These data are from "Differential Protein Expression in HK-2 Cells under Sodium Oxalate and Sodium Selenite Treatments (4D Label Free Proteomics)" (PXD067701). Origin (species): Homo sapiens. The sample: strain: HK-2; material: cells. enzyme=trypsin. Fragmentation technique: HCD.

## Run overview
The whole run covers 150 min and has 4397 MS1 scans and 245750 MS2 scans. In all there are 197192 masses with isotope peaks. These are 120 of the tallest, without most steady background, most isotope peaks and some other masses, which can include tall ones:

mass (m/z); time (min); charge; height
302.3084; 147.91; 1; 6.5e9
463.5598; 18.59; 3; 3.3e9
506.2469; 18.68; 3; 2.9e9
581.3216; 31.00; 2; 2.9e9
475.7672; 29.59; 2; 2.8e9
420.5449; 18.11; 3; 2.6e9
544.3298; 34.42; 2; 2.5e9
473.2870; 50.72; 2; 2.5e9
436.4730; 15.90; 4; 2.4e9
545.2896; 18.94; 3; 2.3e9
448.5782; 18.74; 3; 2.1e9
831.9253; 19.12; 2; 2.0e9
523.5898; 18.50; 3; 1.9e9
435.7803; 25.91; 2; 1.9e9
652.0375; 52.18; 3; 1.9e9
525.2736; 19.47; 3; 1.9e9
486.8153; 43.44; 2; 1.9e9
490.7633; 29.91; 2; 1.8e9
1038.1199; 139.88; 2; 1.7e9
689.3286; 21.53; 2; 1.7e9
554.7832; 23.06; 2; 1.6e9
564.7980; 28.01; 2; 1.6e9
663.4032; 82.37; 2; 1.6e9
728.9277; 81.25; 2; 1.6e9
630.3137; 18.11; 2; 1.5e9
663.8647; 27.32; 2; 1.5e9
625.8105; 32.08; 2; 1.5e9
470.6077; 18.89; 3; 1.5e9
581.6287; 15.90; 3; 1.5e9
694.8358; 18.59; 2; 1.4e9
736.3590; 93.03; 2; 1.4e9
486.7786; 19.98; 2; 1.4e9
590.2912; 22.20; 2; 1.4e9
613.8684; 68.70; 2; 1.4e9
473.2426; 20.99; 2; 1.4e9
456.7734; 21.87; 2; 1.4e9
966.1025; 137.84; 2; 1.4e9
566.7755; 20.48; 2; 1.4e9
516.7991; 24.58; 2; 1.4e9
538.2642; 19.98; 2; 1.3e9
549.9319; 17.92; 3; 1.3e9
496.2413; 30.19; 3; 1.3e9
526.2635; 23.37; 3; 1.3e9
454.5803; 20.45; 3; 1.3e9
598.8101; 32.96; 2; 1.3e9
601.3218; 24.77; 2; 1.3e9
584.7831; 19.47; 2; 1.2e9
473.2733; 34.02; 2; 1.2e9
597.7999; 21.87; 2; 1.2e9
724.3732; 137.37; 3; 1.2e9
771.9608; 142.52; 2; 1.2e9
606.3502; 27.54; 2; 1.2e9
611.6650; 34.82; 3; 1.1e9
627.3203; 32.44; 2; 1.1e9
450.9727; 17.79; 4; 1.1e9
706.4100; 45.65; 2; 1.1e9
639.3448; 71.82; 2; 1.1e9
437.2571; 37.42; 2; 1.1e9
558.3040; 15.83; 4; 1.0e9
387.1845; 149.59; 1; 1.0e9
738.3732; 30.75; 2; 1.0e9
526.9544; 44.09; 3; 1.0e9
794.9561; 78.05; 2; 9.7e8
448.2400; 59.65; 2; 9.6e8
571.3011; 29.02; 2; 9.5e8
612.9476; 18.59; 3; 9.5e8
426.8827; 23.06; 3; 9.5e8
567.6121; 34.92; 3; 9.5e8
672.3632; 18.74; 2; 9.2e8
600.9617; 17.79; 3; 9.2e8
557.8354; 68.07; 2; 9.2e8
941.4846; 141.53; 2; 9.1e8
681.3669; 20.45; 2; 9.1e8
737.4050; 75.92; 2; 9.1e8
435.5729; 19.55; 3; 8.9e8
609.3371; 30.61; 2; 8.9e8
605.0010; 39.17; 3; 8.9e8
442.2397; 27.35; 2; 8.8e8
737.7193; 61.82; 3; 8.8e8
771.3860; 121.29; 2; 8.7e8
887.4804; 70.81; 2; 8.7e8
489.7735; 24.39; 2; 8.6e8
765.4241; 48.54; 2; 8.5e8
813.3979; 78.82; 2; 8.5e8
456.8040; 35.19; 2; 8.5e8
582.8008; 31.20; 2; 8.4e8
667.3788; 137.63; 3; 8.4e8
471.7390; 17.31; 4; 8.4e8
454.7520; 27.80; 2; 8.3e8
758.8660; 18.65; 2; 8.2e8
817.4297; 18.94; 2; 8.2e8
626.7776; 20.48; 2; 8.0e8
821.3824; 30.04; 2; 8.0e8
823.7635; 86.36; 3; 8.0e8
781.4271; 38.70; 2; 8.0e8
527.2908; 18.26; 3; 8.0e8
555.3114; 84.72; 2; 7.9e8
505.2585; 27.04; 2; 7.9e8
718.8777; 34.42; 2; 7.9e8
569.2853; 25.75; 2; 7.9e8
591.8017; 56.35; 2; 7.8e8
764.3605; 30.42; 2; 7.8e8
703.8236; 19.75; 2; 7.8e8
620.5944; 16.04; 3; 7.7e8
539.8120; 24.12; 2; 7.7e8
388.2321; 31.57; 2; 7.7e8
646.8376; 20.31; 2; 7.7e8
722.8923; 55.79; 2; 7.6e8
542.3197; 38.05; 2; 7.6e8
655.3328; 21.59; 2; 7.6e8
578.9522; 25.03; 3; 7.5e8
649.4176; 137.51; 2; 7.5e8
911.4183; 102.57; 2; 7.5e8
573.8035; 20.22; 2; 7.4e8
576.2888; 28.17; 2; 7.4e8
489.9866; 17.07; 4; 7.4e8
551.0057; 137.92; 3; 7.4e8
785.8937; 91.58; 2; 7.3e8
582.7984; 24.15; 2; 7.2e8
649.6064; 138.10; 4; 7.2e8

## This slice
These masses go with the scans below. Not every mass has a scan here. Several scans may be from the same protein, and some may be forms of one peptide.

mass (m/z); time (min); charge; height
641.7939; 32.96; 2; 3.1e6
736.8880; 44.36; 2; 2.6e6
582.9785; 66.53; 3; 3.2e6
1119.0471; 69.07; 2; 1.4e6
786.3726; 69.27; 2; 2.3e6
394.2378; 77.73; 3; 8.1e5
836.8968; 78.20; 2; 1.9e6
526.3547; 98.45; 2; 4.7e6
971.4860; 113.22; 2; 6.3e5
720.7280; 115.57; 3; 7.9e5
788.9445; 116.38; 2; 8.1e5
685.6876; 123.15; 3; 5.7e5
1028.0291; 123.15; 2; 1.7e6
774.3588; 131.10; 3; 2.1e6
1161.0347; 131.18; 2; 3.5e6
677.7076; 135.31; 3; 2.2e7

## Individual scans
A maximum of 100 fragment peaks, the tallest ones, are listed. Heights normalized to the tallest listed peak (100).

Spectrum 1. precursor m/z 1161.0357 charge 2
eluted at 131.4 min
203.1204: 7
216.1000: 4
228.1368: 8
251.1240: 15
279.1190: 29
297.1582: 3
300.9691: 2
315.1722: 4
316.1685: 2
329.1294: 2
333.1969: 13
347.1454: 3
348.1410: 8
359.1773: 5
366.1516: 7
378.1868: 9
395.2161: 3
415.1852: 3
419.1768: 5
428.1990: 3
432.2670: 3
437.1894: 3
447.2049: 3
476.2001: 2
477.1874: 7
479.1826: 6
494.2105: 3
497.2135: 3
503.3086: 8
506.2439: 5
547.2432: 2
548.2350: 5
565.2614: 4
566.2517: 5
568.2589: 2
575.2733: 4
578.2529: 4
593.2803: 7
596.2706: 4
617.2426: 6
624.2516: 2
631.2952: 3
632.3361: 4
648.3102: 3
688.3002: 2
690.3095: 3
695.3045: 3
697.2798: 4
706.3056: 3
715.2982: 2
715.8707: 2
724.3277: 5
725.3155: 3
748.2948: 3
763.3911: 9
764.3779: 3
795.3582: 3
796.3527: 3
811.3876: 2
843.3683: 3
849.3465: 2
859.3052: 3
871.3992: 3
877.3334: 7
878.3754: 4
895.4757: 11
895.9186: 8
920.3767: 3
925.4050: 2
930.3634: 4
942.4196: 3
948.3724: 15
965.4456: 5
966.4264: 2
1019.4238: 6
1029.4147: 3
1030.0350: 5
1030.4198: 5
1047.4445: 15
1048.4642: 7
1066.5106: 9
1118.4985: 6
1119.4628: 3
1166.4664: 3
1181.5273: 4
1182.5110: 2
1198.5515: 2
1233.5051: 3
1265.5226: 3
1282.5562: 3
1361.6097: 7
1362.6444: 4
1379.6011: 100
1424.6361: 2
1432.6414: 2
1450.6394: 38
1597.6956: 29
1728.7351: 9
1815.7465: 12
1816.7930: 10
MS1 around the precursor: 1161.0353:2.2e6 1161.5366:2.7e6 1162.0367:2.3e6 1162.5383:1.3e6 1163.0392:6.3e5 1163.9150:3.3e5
Best hit: FMVQSMFAPTDTSDMEAVWK (99%)
Source protein: Vesicle-associated membrane protein-associated protein B/C (VAPB, O95292)
Fragment annotation: 216.1000 is internal-QS, 228.1368 is internal-VQ, 251.1240 is a2, 279.1190 is b2, 316.1685 is y2-NH3, 333.1969 is y2, 348.1410 is internal-SMF-H2O, 359.1773 is internal-MVQ, 366.1516 is internal-SMF, 378.1868 is b3, 415.1852 is internal-PTDT, 432.2670 is y3, 437.1894 is internal-SMFA, 494.2105 is internal-QSMF, 503.3086 is y4, 506.2439 is b4, 575.2733 is b5-H2O, 593.2803 is b5, 617.2426 is internal-PTDTSD, 632.3361 is y5, 690.3095 is y12^2, 706.3056 is b6-H2O, 724.3277 is b6, 763.3911 is y6, 871.3992 is b7, 925.4050 is b8-NH3, 942.4196 is b8, 965.4456 is y8, 1048.4642 is y9-H2O, 1066.5106 is y9, 1181.5273 is y10, 1265.5226 is y11-NH3, 1282.5562 is y11, 1361.6097 is y12-H2O, 1379.6011 is y12, 1432.6414 is y13-H2O, 1450.6394 is y13, 1597.6956 is y14, 1728.7351 is y15

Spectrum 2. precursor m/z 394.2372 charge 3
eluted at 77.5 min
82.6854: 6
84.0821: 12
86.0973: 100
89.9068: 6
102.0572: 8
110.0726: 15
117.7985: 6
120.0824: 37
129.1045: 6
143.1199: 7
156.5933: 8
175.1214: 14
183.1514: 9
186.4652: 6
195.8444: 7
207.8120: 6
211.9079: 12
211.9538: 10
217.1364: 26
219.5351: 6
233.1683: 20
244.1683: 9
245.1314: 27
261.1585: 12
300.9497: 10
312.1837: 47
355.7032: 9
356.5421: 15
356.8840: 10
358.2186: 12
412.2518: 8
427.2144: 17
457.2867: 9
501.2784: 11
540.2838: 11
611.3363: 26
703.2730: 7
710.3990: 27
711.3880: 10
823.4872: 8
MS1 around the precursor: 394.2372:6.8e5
Best hit: LPFLVALDHR (99%)
Source protein: Diacylglycerol lipase-beta (DAGLB, Q8NCG7)
Fragment annotation: 86.0973 is Imm-L/I, 110.0726 is Imm-H, 120.0824 is Imm-F, 156.5933 is y2^2, 175.1214 is y1, 183.1514 is a2, 217.1364 is internal-PF-CO, 245.1314 is internal-PF, 312.1837 is y2, 355.7032 is y6^2, 356.5421 is y9^3, 358.2186 is b3, 412.2518 is y7^2, 427.2144 is y3, 457.2867 is internal-PFLV, 540.2838 is y4, 611.3363 is y5, 710.3990 is y6, 823.4872 is y7

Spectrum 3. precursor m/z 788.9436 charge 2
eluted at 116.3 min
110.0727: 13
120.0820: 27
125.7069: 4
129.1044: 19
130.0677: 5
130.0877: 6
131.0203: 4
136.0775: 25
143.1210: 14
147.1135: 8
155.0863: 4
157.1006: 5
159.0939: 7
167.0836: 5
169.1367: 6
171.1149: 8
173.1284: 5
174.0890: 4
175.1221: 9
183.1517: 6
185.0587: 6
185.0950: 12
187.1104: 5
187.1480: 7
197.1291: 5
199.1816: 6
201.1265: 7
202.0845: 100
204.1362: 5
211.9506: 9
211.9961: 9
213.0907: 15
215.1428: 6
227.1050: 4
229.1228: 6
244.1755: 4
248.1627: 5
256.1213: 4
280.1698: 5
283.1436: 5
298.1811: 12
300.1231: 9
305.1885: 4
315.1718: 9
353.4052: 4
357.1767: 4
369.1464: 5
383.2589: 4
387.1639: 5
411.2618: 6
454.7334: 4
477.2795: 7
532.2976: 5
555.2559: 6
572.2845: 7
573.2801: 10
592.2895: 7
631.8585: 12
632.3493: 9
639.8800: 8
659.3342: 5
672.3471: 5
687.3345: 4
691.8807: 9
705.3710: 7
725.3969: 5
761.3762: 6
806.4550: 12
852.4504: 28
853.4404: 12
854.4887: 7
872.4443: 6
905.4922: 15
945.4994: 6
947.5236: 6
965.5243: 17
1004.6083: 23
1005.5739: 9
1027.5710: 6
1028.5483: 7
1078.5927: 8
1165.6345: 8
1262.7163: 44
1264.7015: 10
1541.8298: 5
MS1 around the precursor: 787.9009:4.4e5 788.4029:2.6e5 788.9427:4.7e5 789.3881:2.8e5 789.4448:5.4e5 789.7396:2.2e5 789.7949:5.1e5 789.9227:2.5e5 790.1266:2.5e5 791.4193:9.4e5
Best hit: SNIPSLIFLDATTGK (99%)
Source protein: Nucleoredoxin (NXN, Q6DKJ4)
Fragment annotation: 120.0820 is Imm-F, 129.1044 is y1-H2O, 130.0877 is y1-NH3, 147.1135 is y1, 174.0890 is a2, 185.0587 is b2-NH3, 187.1104 is y2-NH3, 202.0845 is b2, 204.1362 is y2, 305.1885 is y3, 315.1718 is b3, 411.2618 is internal-IPSL, 592.2895 is y6, 631.8585 is y12^2, 705.3710 is y7, 852.4504 is y8, 854.4887 is b8-H2O, 947.5236 is y9-H2O, 965.5243 is y9, 1165.6345 is y11, 1262.7163 is y12

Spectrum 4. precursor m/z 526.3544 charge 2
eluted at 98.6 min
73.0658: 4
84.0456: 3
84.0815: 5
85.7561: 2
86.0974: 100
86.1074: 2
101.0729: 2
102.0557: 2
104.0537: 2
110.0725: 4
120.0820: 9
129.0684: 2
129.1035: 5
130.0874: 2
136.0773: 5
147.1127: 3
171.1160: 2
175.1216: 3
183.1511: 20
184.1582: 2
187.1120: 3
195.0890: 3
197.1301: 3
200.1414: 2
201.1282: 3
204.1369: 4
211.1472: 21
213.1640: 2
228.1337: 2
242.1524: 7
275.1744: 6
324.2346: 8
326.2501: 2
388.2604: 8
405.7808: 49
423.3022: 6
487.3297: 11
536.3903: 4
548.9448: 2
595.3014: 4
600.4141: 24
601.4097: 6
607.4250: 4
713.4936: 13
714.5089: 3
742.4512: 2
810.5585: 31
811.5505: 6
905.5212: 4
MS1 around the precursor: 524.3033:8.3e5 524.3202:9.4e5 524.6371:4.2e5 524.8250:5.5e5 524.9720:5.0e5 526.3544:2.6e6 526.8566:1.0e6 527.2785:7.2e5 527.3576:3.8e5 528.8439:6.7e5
Best hit: AGLPLIVLAGK (99%)
Source protein: Cytoplasmic aconitate hydratase (ACO1, P21399)
Fragment annotation: 84.0815 is Imm-K-NH3, 86.0974 is Imm-L/I, 101.0729 is a2, 129.0684 is b2, 129.1035 is y1-H2O, 130.0874 is y1-NH3, 147.1127 is y1, 171.1160 is internal-GL, 183.1511 is internal-LP-CO, 187.1120 is y2-NH3, 204.1369 is y2, 211.1472 is internal-LP, 213.1640 is internal-IV, 242.1524 is b3, 275.1744 is y3, 324.2346 is internal-LPL, 326.2501 is internal-LIV, 388.2604 is y4, 405.7808 is y8^2, 423.3022 is internal-PLIV, 487.3297 is y5, 536.3903 is internal-PLIVL, 600.4141 is y6, 607.4250 is internal-PLIVLA, 713.4936 is y7, 810.5585 is y8

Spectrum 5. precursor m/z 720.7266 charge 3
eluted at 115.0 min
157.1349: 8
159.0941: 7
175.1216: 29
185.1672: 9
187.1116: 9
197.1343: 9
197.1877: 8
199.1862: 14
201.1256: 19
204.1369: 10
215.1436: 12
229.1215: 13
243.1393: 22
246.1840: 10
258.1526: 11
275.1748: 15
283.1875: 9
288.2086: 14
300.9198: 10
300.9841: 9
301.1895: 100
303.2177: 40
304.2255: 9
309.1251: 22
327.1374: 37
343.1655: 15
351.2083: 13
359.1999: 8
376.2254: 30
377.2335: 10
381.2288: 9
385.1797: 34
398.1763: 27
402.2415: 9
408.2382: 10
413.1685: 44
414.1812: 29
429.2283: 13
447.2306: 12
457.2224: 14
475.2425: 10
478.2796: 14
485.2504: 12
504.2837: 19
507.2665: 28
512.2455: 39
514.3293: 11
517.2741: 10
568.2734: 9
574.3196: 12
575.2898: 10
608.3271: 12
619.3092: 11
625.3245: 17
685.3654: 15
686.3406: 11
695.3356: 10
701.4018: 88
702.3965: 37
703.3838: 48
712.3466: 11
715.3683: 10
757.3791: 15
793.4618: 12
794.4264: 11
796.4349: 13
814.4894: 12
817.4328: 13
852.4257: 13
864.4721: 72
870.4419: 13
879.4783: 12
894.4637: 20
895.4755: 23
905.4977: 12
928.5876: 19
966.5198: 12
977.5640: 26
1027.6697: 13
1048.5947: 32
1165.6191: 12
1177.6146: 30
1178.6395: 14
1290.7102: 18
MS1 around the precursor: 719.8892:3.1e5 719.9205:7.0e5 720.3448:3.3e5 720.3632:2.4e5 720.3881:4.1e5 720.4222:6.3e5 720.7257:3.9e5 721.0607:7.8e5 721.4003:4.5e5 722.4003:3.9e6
Best hit: QSQAINDLLEAIYPSVDKR (90%)
Source protein: Zinc finger protein 800 (ZNF800, Q2TB10)
Fragment annotation: 175.1216 is y1, 303.2177 is y2, 327.1374 is b3-NH3, 343.1655 is internal-IND, 351.2083 is y6^2, 398.1763 is b4-NH3, 447.2306 is internal-YPSV, 701.4018 is y6, 702.3965 is y12^2, 852.4257 is b8-H2O, 864.4721 is y7, 870.4419 is b8, 966.5198 is b9-NH3, 977.5640 is y8, 1048.5947 is y9, 1165.6191 is b11-H2O, 1177.6146 is y10, 1290.7102 is y11

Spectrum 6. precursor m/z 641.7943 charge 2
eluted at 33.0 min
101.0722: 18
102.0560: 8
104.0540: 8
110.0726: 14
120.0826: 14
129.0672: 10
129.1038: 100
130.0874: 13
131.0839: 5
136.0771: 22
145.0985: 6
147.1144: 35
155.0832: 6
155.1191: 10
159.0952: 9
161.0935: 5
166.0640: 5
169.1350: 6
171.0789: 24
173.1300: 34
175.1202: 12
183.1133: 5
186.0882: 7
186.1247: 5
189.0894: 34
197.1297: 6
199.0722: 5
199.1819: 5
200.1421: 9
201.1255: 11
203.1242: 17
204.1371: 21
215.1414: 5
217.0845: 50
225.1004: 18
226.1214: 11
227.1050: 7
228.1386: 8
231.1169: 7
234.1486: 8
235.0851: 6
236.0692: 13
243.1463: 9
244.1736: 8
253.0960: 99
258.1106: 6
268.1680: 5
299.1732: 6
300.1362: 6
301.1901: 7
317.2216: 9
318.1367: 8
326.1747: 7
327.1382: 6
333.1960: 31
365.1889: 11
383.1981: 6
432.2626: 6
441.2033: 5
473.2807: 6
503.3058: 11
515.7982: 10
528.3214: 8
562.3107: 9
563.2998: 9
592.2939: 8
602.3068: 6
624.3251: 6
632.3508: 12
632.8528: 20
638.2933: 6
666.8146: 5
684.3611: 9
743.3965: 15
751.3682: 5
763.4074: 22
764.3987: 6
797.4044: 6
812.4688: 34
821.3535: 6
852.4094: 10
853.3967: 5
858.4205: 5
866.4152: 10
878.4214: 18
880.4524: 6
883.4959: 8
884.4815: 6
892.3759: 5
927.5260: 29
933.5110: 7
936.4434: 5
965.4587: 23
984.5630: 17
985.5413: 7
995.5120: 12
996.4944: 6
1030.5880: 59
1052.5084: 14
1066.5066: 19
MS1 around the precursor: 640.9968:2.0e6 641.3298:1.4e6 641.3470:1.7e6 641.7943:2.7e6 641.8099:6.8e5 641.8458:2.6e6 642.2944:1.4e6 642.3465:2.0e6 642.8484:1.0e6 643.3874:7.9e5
Relative to scan 1, this peptide measures about 1038.48 Da lighter. Recurring here: that scan's y2, y3, y4, y5, y6, y8 and y9.
Best hit: TDTSDMEAVWK (99%)
Source protein: Vesicle-associated membrane protein-associated protein B/C (VAPB, O95292)
Fragment annotation: 102.0560 is Imm-E, 104.0540 is Imm-M, 129.1038 is y1-H2O, 130.0874 is y1-NH3, 147.1144 is y1, 159.0952 is Imm-W, 189.0894 is a2, 199.0722 is b2-H2O, 217.0845 is b2, 318.1367 is b3, 333.1960 is y2, 432.2626 is y3, 503.3058 is y4, 632.3508 is y5, 763.4074 is y6, 878.4214 is y7, 965.4587 is y8, 1066.5066 is y9

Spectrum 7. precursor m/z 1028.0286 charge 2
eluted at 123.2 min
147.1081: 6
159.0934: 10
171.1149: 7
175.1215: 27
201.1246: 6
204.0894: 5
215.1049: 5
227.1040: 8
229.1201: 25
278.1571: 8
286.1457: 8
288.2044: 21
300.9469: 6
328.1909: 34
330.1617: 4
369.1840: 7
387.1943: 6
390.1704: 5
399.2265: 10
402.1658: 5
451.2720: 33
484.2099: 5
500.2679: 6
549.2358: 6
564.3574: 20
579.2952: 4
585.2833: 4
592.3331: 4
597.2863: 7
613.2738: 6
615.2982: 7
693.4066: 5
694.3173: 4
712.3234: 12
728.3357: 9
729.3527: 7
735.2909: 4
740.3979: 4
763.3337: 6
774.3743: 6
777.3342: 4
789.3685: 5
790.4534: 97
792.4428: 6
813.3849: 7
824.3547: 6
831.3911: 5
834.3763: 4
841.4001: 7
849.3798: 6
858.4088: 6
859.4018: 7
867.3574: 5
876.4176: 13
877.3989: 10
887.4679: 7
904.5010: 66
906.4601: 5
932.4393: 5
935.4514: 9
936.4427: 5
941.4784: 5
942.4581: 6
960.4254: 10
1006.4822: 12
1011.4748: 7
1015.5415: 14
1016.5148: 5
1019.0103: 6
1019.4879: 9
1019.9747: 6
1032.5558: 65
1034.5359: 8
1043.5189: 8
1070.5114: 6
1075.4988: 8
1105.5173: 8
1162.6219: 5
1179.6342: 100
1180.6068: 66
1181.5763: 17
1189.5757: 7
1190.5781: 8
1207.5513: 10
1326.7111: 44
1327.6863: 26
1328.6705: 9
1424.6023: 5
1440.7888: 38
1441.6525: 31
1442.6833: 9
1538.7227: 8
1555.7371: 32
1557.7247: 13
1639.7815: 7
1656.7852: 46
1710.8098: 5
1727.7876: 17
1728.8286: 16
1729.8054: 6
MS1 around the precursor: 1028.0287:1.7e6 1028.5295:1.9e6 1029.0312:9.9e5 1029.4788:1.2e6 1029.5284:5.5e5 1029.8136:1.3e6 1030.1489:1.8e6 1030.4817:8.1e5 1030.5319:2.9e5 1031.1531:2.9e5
Best hit: LDVATDNFFQNPELYIR (99%)
Source protein: DCN1-like protein 1 (DCUN1D1, Q96GG9)
Fragment annotation: 171.1149 is internal-VA, 175.1215 is y1, 201.1246 is a2, 215.1049 is internal-DV, 227.1040 is internal-PE, 229.1201 is b2, 288.2044 is y2, 328.1909 is b3, 387.1943 is internal-DVAT, 399.2265 is b4, 402.1658 is internal-ATDN, 451.2720 is y3, 500.2679 is b5, 564.3574 is y4, 597.2863 is b6-H2O, 615.2982 is b6, 693.4066 is y5, 712.3234 is b7-NH3, 729.3527 is b7, 790.4534 is y6, 858.4088 is b8-H2O, 859.4018 is b8-NH3, 876.4176 is b8, 887.4679 is y7-NH3, 904.5010 is y7, 1015.5415 is y8-NH3, 1019.0103 is precursor-H2O^2, 1019.4879 is precursor-NH3^2, 1032.5558 is y8, 1162.6219 is y9-NH3, 1179.6342 is y9, 1326.7111 is y10, 1538.7227 is y12-NH3, 1555.7371 is y12, 1639.7815 is y13-NH3, 1656.7852 is y13, 1710.8098 is y14-NH3

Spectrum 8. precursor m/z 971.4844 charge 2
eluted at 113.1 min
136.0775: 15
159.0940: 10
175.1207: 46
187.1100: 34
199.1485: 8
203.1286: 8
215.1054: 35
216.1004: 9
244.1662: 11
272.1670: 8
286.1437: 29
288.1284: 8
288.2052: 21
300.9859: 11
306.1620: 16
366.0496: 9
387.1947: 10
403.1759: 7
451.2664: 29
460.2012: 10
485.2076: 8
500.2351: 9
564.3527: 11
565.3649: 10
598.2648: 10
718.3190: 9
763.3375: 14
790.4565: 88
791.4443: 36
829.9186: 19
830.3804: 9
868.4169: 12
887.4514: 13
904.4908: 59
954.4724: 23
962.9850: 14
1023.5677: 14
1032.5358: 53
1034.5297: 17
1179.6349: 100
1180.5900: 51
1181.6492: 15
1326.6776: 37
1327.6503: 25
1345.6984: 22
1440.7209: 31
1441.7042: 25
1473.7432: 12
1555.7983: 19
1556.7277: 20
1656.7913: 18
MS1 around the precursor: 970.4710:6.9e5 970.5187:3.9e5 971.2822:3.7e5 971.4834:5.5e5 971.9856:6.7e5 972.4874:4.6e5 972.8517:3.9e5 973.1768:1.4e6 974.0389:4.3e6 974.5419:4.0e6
Against scan 7, this peptide measures about 113.09 Da lighter. Recurring here: scan 7's y2, y3, y4, y6, y7, y8, y9 and y13. Shifted by that mass: scan 7's b3 to 215.1054 (b2 here), b4 to 286.1437 (b3 here), b8 to 763.3375 (b7 here).
Best hit: DVATDNFFQNPELYIR (99%)
Source protein: DCN1-like protein 1 (DCUN1D1, Q96GG9)
Fragment annotation: 136.0775 is Imm-Y, 175.1207 is y1, 187.1100 is a2, 215.1054 is b2, 286.1437 is b3, 288.2052 is y2, 387.1947 is b4, 451.2664 is y3, 564.3527 is y4, 763.3375 is b7, 790.4565 is y6, 887.4514 is y7-NH3, 904.4908 is y7, 1032.5358 is y8, 1179.6349 is y9, 1326.6776 is y10, 1440.7209 is y11, 1656.7913 is y13

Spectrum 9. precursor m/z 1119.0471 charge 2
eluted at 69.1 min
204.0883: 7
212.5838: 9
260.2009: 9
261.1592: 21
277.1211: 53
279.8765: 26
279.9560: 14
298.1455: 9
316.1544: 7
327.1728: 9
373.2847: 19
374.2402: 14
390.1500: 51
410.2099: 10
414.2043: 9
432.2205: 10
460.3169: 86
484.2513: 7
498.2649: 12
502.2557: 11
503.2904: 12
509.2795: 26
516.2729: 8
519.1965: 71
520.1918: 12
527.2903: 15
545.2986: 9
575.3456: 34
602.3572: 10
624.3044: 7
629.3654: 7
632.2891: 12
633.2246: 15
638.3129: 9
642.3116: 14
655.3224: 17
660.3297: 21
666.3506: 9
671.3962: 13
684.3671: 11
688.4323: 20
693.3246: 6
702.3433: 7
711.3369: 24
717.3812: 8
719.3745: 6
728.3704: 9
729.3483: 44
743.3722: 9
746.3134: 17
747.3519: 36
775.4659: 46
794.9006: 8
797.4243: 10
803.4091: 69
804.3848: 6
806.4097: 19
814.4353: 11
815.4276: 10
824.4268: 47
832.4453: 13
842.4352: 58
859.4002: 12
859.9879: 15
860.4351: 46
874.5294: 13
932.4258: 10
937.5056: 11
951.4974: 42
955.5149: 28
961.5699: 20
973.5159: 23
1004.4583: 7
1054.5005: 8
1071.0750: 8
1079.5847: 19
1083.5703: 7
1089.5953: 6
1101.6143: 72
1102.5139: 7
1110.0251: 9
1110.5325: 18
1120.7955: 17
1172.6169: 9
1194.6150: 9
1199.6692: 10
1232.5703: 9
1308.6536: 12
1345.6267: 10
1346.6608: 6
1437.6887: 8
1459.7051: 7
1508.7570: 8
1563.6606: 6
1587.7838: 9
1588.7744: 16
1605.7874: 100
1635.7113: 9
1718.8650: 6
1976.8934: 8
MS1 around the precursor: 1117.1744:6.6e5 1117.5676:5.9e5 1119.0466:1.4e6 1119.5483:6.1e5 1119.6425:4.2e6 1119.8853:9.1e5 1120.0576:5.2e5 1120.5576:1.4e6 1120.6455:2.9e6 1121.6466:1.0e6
Best hit: C[+39.9949]VFELPAENDKPHDVEINK (70%)
Source protein: Vesicle-associated membrane protein-associated protein B/C (VAPB, O95292), if the peptide is right
Fragment annotation: 261.1592 is y2, 374.2402 is y3, 390.1500 is b3, 503.2904 is y4, 519.1965 is b4, 602.3572 is y5, 717.3812 is y6, 803.4091 is y14^2, 932.4258 is b16^2, 951.4974 is y8, 1079.5847 is y9, 1110.0251 is precursor-H2O^2, 1110.5325 is precursor-NH3^2, 1194.6150 is y10, 1308.6536 is y11, 1437.6887 is y12, 1508.7570 is y13, 1587.7838 is y14-H2O, 1588.7744 is y14-NH3, 1605.7874 is y14, 1635.7113 is b14, 1718.8650 is y15, 1976.8934 is b17

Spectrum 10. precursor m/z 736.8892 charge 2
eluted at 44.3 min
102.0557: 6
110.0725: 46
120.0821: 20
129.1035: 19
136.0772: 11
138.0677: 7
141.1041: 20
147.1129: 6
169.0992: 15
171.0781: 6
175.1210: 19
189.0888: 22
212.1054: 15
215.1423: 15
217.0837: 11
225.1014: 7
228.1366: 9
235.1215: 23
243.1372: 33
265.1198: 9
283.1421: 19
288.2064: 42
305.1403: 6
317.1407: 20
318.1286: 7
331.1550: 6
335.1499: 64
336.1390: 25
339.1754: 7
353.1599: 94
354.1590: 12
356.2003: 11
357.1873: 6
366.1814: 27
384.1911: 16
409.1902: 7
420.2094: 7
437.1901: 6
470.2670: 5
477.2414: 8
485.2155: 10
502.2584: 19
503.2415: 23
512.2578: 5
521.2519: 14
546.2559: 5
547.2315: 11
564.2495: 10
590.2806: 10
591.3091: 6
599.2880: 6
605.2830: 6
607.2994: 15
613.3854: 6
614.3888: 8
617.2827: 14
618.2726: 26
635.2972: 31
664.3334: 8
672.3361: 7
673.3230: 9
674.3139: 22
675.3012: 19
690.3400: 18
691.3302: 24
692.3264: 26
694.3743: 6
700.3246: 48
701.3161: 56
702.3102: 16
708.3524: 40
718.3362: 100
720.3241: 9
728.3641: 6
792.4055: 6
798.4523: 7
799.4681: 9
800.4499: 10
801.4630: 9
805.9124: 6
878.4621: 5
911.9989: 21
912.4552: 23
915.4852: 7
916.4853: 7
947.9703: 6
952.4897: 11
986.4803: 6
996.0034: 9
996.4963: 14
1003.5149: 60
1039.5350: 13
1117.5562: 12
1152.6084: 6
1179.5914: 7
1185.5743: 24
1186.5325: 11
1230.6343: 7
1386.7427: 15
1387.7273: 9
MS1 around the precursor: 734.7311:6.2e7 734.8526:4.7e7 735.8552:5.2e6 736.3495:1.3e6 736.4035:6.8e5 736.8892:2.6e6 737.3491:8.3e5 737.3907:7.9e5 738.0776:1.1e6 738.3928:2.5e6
Best hit: LELNPNNSTAMLR (99%)
Source protein: Protein SGT1 homolog (SUGT1, Q9Y2Z0)
Fragment annotation: 102.0557 is Imm-E, 175.1210 is y1, 215.1423 is a2, 243.1372 is b2, 288.2064 is y2, 470.2670 is b4, 502.2584 is y9^2, 664.3334 is b6-NH3, 792.4055 is y7, 986.4803 is y9-NH3, 1003.5149 is y9, 1117.5562 is y10, 1185.5743 is b11, 1230.6343 is y11

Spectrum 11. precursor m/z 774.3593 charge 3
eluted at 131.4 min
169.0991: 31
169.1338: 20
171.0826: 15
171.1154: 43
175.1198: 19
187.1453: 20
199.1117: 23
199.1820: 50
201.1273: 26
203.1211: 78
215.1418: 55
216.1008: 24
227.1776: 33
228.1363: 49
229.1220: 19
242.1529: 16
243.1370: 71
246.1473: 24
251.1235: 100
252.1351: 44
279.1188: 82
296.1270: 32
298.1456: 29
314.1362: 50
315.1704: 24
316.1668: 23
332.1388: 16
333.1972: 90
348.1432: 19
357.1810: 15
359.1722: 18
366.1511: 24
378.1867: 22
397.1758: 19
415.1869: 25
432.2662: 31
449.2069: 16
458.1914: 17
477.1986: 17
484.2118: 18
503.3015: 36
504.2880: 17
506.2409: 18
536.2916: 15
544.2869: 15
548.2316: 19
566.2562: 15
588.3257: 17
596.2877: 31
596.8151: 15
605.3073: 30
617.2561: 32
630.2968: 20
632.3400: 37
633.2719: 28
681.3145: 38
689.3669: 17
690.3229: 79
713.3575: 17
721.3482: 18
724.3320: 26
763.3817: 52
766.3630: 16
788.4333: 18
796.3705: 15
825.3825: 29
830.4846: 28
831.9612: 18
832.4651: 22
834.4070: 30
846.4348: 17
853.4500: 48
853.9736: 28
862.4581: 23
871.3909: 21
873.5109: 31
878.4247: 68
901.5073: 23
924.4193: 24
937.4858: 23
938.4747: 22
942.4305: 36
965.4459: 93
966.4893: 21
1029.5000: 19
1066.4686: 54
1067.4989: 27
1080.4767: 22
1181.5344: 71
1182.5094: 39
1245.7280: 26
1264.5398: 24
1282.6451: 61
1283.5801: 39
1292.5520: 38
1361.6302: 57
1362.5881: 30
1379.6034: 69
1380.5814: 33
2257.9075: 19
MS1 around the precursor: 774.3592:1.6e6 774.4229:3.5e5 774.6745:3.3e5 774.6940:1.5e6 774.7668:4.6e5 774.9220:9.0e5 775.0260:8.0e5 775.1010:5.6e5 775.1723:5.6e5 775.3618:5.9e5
The same neutral mass as scan 1, in a different charge state and at about the same time. The peaks in common include that scan's y3, y4, y5, y6, y8, y10, y12 and y12^2.
Best hit: FMVQSMFAPTDTSDMEAVWK (99%)
Source protein: Vesicle-associated membrane protein-associated protein B/C (VAPB, O95292)
Fragment annotation: 251.1235 is a2, 279.1188 is b2, 296.1270 is internal-PTD-H2O, 314.1362 is internal-PTD, 315.1704 is internal-VQS, 316.1668 is y2-NH3, 333.1972 is y2, 348.1432 is internal-SMF-H2O, 366.1511 is internal-SMF, 378.1867 is b3, 415.1869 is internal-PTDT, 432.2662 is y3, 503.3015 is y4, 506.2409 is b4, 632.3400 is y5, 633.2719 is y11-NH3^2, 681.3145 is y12-H2O^2, 690.3229 is y12^2, 724.3320 is b6, 763.3817 is y6, 871.3909 is b7, 878.4247 is y7, 924.4193 is b8-H2O, 942.4305 is b8, 965.4459 is y8, 1066.4686 is y9, 1181.5344 is y10, 1264.5398 is y11-H2O, 1361.6302 is y12-H2O, 1362.5881 is y12-NH3, 1379.6034 is y12

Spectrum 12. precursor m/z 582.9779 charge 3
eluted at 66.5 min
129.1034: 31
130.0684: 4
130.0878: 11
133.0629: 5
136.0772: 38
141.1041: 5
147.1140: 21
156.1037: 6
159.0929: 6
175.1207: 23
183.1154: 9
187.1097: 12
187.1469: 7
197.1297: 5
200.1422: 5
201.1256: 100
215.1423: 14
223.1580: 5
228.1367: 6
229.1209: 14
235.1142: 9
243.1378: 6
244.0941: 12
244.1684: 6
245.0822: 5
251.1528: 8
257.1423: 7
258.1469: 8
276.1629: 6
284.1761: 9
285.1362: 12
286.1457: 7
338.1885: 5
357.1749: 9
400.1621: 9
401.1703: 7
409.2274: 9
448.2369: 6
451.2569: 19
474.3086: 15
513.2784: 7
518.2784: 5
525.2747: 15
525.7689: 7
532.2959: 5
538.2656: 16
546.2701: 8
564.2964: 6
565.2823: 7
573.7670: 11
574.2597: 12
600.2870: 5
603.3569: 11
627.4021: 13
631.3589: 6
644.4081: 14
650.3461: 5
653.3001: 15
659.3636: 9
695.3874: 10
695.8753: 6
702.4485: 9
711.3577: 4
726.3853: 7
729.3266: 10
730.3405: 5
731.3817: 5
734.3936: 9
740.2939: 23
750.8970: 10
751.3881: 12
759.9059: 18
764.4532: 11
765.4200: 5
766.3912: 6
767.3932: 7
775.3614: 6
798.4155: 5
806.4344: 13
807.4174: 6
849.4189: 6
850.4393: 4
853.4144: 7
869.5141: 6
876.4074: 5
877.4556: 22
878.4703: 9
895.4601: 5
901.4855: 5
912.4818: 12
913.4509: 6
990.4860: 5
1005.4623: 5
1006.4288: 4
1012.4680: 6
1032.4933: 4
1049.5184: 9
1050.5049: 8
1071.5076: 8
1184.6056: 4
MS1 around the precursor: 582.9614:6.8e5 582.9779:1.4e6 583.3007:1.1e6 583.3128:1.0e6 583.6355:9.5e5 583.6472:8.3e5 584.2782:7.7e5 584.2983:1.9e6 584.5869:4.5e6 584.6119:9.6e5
Best hit: DIENILHWNVTQHK (99%)
Source protein: Cytoplasmic aconitate hydratase (ACO1, P21399)
Fragment annotation: 129.1034 is y1-H2O, 130.0878 is y1-NH3, 147.1140 is y1, 159.0929 is Imm-W, 201.1256 is a2, 229.1209 is b2, 257.1423 is y4^2, 284.1761 is y2, 448.2369 is y7-NH3^2, 513.2784 is y4, 525.2747 is y8^2, 695.3874 is y11^2, 726.3853 is y6, 750.8970 is y12-H2O^2, 751.3881 is y12-NH3^2, 759.9059 is y12^2, 807.4174 is y13-H2O^2, 895.4601 is y7-NH3, 912.4818 is y7, 1032.4933 is y8-NH3, 1049.5184 is y8

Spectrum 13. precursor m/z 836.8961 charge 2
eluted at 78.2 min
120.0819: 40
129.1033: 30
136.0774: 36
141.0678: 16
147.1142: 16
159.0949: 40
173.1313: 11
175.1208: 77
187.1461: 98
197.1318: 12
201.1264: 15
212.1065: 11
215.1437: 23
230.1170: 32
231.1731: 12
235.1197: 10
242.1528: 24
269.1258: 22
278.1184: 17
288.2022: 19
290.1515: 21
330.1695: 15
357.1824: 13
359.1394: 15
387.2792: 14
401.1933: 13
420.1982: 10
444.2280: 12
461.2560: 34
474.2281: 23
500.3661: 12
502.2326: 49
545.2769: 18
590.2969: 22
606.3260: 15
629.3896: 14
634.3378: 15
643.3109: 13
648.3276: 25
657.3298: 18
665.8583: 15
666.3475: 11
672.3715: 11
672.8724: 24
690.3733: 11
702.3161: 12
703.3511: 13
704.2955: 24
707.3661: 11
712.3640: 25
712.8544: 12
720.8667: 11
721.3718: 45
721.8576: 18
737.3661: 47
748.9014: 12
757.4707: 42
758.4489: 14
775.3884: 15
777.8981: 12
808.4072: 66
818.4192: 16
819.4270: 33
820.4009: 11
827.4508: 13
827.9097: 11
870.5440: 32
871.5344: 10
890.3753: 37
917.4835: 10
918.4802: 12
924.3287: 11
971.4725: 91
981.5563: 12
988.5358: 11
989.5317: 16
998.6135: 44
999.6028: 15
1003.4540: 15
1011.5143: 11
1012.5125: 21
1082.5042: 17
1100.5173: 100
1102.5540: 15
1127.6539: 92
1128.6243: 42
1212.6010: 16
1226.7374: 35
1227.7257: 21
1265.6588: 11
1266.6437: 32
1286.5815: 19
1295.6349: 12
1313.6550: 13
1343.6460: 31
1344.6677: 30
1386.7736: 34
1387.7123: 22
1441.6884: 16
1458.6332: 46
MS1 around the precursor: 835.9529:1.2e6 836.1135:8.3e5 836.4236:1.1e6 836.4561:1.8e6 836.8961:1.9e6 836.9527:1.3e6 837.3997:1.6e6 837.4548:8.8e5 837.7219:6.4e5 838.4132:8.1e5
Best hit: TLDGWEYAFEGTAGR (99%)
Source protein: Transmembrane 4 L6 family member 18 (TM4SF18, Q96CE8)
Fragment annotation: 120.0819 is Imm-F, 136.0774 is Imm-Y, 159.0949 is Imm-W, 175.1208 is y1, 187.1461 is a2, 197.1318 is b2-H2O, 212.1065 is internal-GTA-H2O, 215.1437 is b2, 230.1170 is internal-GTA, 330.1695 is b3, 359.1394 is internal-DGW, 444.2280 is y5-NH3, 461.2560 is y5, 590.2969 is y6, 702.3161 is b6, 737.3661 is y7, 808.4072 is y8, 971.4725 is y9, 1082.5042 is y10-H2O, 1100.5173 is y10, 1286.5815 is y11, 1458.6332 is y13
Another precursor seems to contribute: LQEVPHEGPMC[+57.0215]DLLWSDPDDR, charge 3, m/z 837.05; its peaks: 242.1528 is b2, 290.1515 is y2, 502.2326 is y4, 704.2955 is y6, 890.3753 is y7, 1003.4540 is y8

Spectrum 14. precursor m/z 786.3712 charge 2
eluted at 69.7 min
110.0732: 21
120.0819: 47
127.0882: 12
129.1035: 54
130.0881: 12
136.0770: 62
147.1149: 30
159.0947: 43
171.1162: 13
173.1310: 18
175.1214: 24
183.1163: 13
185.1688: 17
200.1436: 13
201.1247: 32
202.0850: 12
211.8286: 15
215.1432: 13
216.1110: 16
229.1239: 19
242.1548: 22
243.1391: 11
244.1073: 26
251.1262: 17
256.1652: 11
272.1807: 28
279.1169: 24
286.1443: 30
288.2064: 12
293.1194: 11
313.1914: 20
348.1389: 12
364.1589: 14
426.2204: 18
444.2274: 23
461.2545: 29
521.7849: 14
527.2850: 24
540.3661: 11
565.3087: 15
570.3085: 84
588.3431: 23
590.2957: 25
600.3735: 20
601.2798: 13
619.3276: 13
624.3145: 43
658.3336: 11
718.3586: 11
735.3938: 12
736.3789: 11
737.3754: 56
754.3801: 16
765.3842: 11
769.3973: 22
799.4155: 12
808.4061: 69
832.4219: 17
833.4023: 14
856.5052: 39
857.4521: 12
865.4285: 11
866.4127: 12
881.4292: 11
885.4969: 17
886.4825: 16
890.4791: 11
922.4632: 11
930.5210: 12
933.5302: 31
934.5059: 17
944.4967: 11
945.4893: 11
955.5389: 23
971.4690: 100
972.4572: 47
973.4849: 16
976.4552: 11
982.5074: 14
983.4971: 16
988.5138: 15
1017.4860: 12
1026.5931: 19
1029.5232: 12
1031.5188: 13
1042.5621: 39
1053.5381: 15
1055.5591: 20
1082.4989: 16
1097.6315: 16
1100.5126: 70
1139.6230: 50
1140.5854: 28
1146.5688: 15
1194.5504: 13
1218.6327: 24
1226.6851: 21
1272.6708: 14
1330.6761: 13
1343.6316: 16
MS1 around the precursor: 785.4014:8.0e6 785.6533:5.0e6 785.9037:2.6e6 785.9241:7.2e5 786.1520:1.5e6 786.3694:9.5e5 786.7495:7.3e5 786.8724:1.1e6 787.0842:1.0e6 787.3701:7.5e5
Relative to scan 13, the neutral mass is about 101.05 Da lighter. Shared peaks include scan 13's y1, y5, y6, y7, y8, y9 and y10. Shifted by that mass: that scan's b3 to 229.1239 (b2 here), b6 to 601.2798 (b5 here).
Best hit: LDGWEYAFEGTAGR (99%)
Source protein: Transmembrane 4 L6 family member 18 (TM4SF18, Q96CE8)
Fragment annotation: 120.0819 is Imm-F, 136.0770 is Imm-Y, 159.0947 is Imm-W, 175.1214 is y1, 201.1247 is a2, 229.1239 is b2, 286.1443 is b3, 444.2274 is y5-NH3, 461.2545 is y5, 590.2957 is y6, 601.2798 is b5, 737.3754 is y7, 808.4061 is y8, 971.4690 is y9, 1082.4989 is y10-H2O, 1100.5126 is y10, 1343.6316 is y12

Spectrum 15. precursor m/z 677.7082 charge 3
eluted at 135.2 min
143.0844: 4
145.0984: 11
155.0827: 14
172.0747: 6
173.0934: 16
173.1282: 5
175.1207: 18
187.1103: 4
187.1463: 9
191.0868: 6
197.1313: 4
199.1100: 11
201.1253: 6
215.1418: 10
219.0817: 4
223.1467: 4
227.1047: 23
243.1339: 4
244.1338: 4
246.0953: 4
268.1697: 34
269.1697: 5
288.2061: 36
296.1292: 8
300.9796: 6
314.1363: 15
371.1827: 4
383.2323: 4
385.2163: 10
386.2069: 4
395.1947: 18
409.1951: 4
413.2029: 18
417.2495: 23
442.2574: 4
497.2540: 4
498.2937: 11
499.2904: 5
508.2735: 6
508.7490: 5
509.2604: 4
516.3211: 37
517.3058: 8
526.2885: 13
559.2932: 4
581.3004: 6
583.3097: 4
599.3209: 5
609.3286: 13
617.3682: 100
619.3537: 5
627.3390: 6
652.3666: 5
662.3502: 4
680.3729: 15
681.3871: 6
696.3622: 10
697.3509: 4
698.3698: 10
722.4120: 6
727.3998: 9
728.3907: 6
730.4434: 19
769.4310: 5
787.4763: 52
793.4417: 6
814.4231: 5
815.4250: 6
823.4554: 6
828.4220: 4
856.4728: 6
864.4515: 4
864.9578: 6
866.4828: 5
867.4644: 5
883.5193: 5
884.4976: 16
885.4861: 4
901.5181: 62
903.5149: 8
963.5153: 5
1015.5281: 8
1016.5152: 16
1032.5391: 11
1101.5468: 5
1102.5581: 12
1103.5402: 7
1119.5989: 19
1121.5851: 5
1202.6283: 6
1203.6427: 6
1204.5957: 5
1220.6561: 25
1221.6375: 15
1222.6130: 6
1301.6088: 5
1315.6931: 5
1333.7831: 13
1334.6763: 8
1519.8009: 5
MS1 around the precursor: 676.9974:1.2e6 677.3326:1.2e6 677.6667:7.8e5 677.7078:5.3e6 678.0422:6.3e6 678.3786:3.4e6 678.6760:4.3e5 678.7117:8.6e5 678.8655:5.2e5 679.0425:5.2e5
Best hit: unidentified

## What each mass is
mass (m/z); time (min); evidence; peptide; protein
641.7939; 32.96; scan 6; TDTSDMEAVWK; VAPB
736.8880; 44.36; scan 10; LELNPNNSTAMLR; SUGT1
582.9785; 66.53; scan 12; DIENILHWNVTQHK; ACO1
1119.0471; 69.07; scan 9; C[+39.9949]VFELPAENDKPHDVEINK (uncertain); VAPB, if the peptide is right
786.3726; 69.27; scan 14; LDGWEYAFEGTAGR; TM4SF18
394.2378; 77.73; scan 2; LPFLVALDHR; DAGLB
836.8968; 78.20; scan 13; TLDGWEYAFEGTAGR; TM4SF18
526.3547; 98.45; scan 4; AGLPLIVLAGK; ACO1
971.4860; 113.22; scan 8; DVATDNFFQNPELYIR; DCUN1D1
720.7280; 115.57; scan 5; QSQAINDLLEAIYPSVDKR; ZNF800
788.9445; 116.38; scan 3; SNIPSLIFLDATTGK; NXN
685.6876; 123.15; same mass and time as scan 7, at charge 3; LDVATDNFFQNPELYIR; DCUN1D1
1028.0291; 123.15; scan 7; LDVATDNFFQNPELYIR; DCUN1D1
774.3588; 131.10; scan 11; FMVQSMFAPTDTSDMEAVWK; VAPB
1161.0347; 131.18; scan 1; FMVQSMFAPTDTSDMEAVWK; VAPB
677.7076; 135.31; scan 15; unlabelled; -

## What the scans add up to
- Scans 1, 6 and 11: 2 peptides of Vesicle-associated membrane protein-associated protein B/C (VAPB, O95292). These scans cover residues 88-107 of its 243 residues. Scan 9 may belong here too.
- Scans 4 and 12: 2 peptides of Cytoplasmic aconitate hydratase (ACO1, P21399). These scans cover residues 59-72 and 762-772 of its 889 residues.
- Scans 7 and 8: 2 peptides of DCN1-like protein 1 (DCUN1D1, Q96GG9). These scans cover residues 37-53 of its 259 residues.
- Scans 13 and 14: 2 peptides of Transmembrane 4 L6 family member 18 (TM4SF18, Q96CE8). These scans cover residues 123-137 of its 201 residues.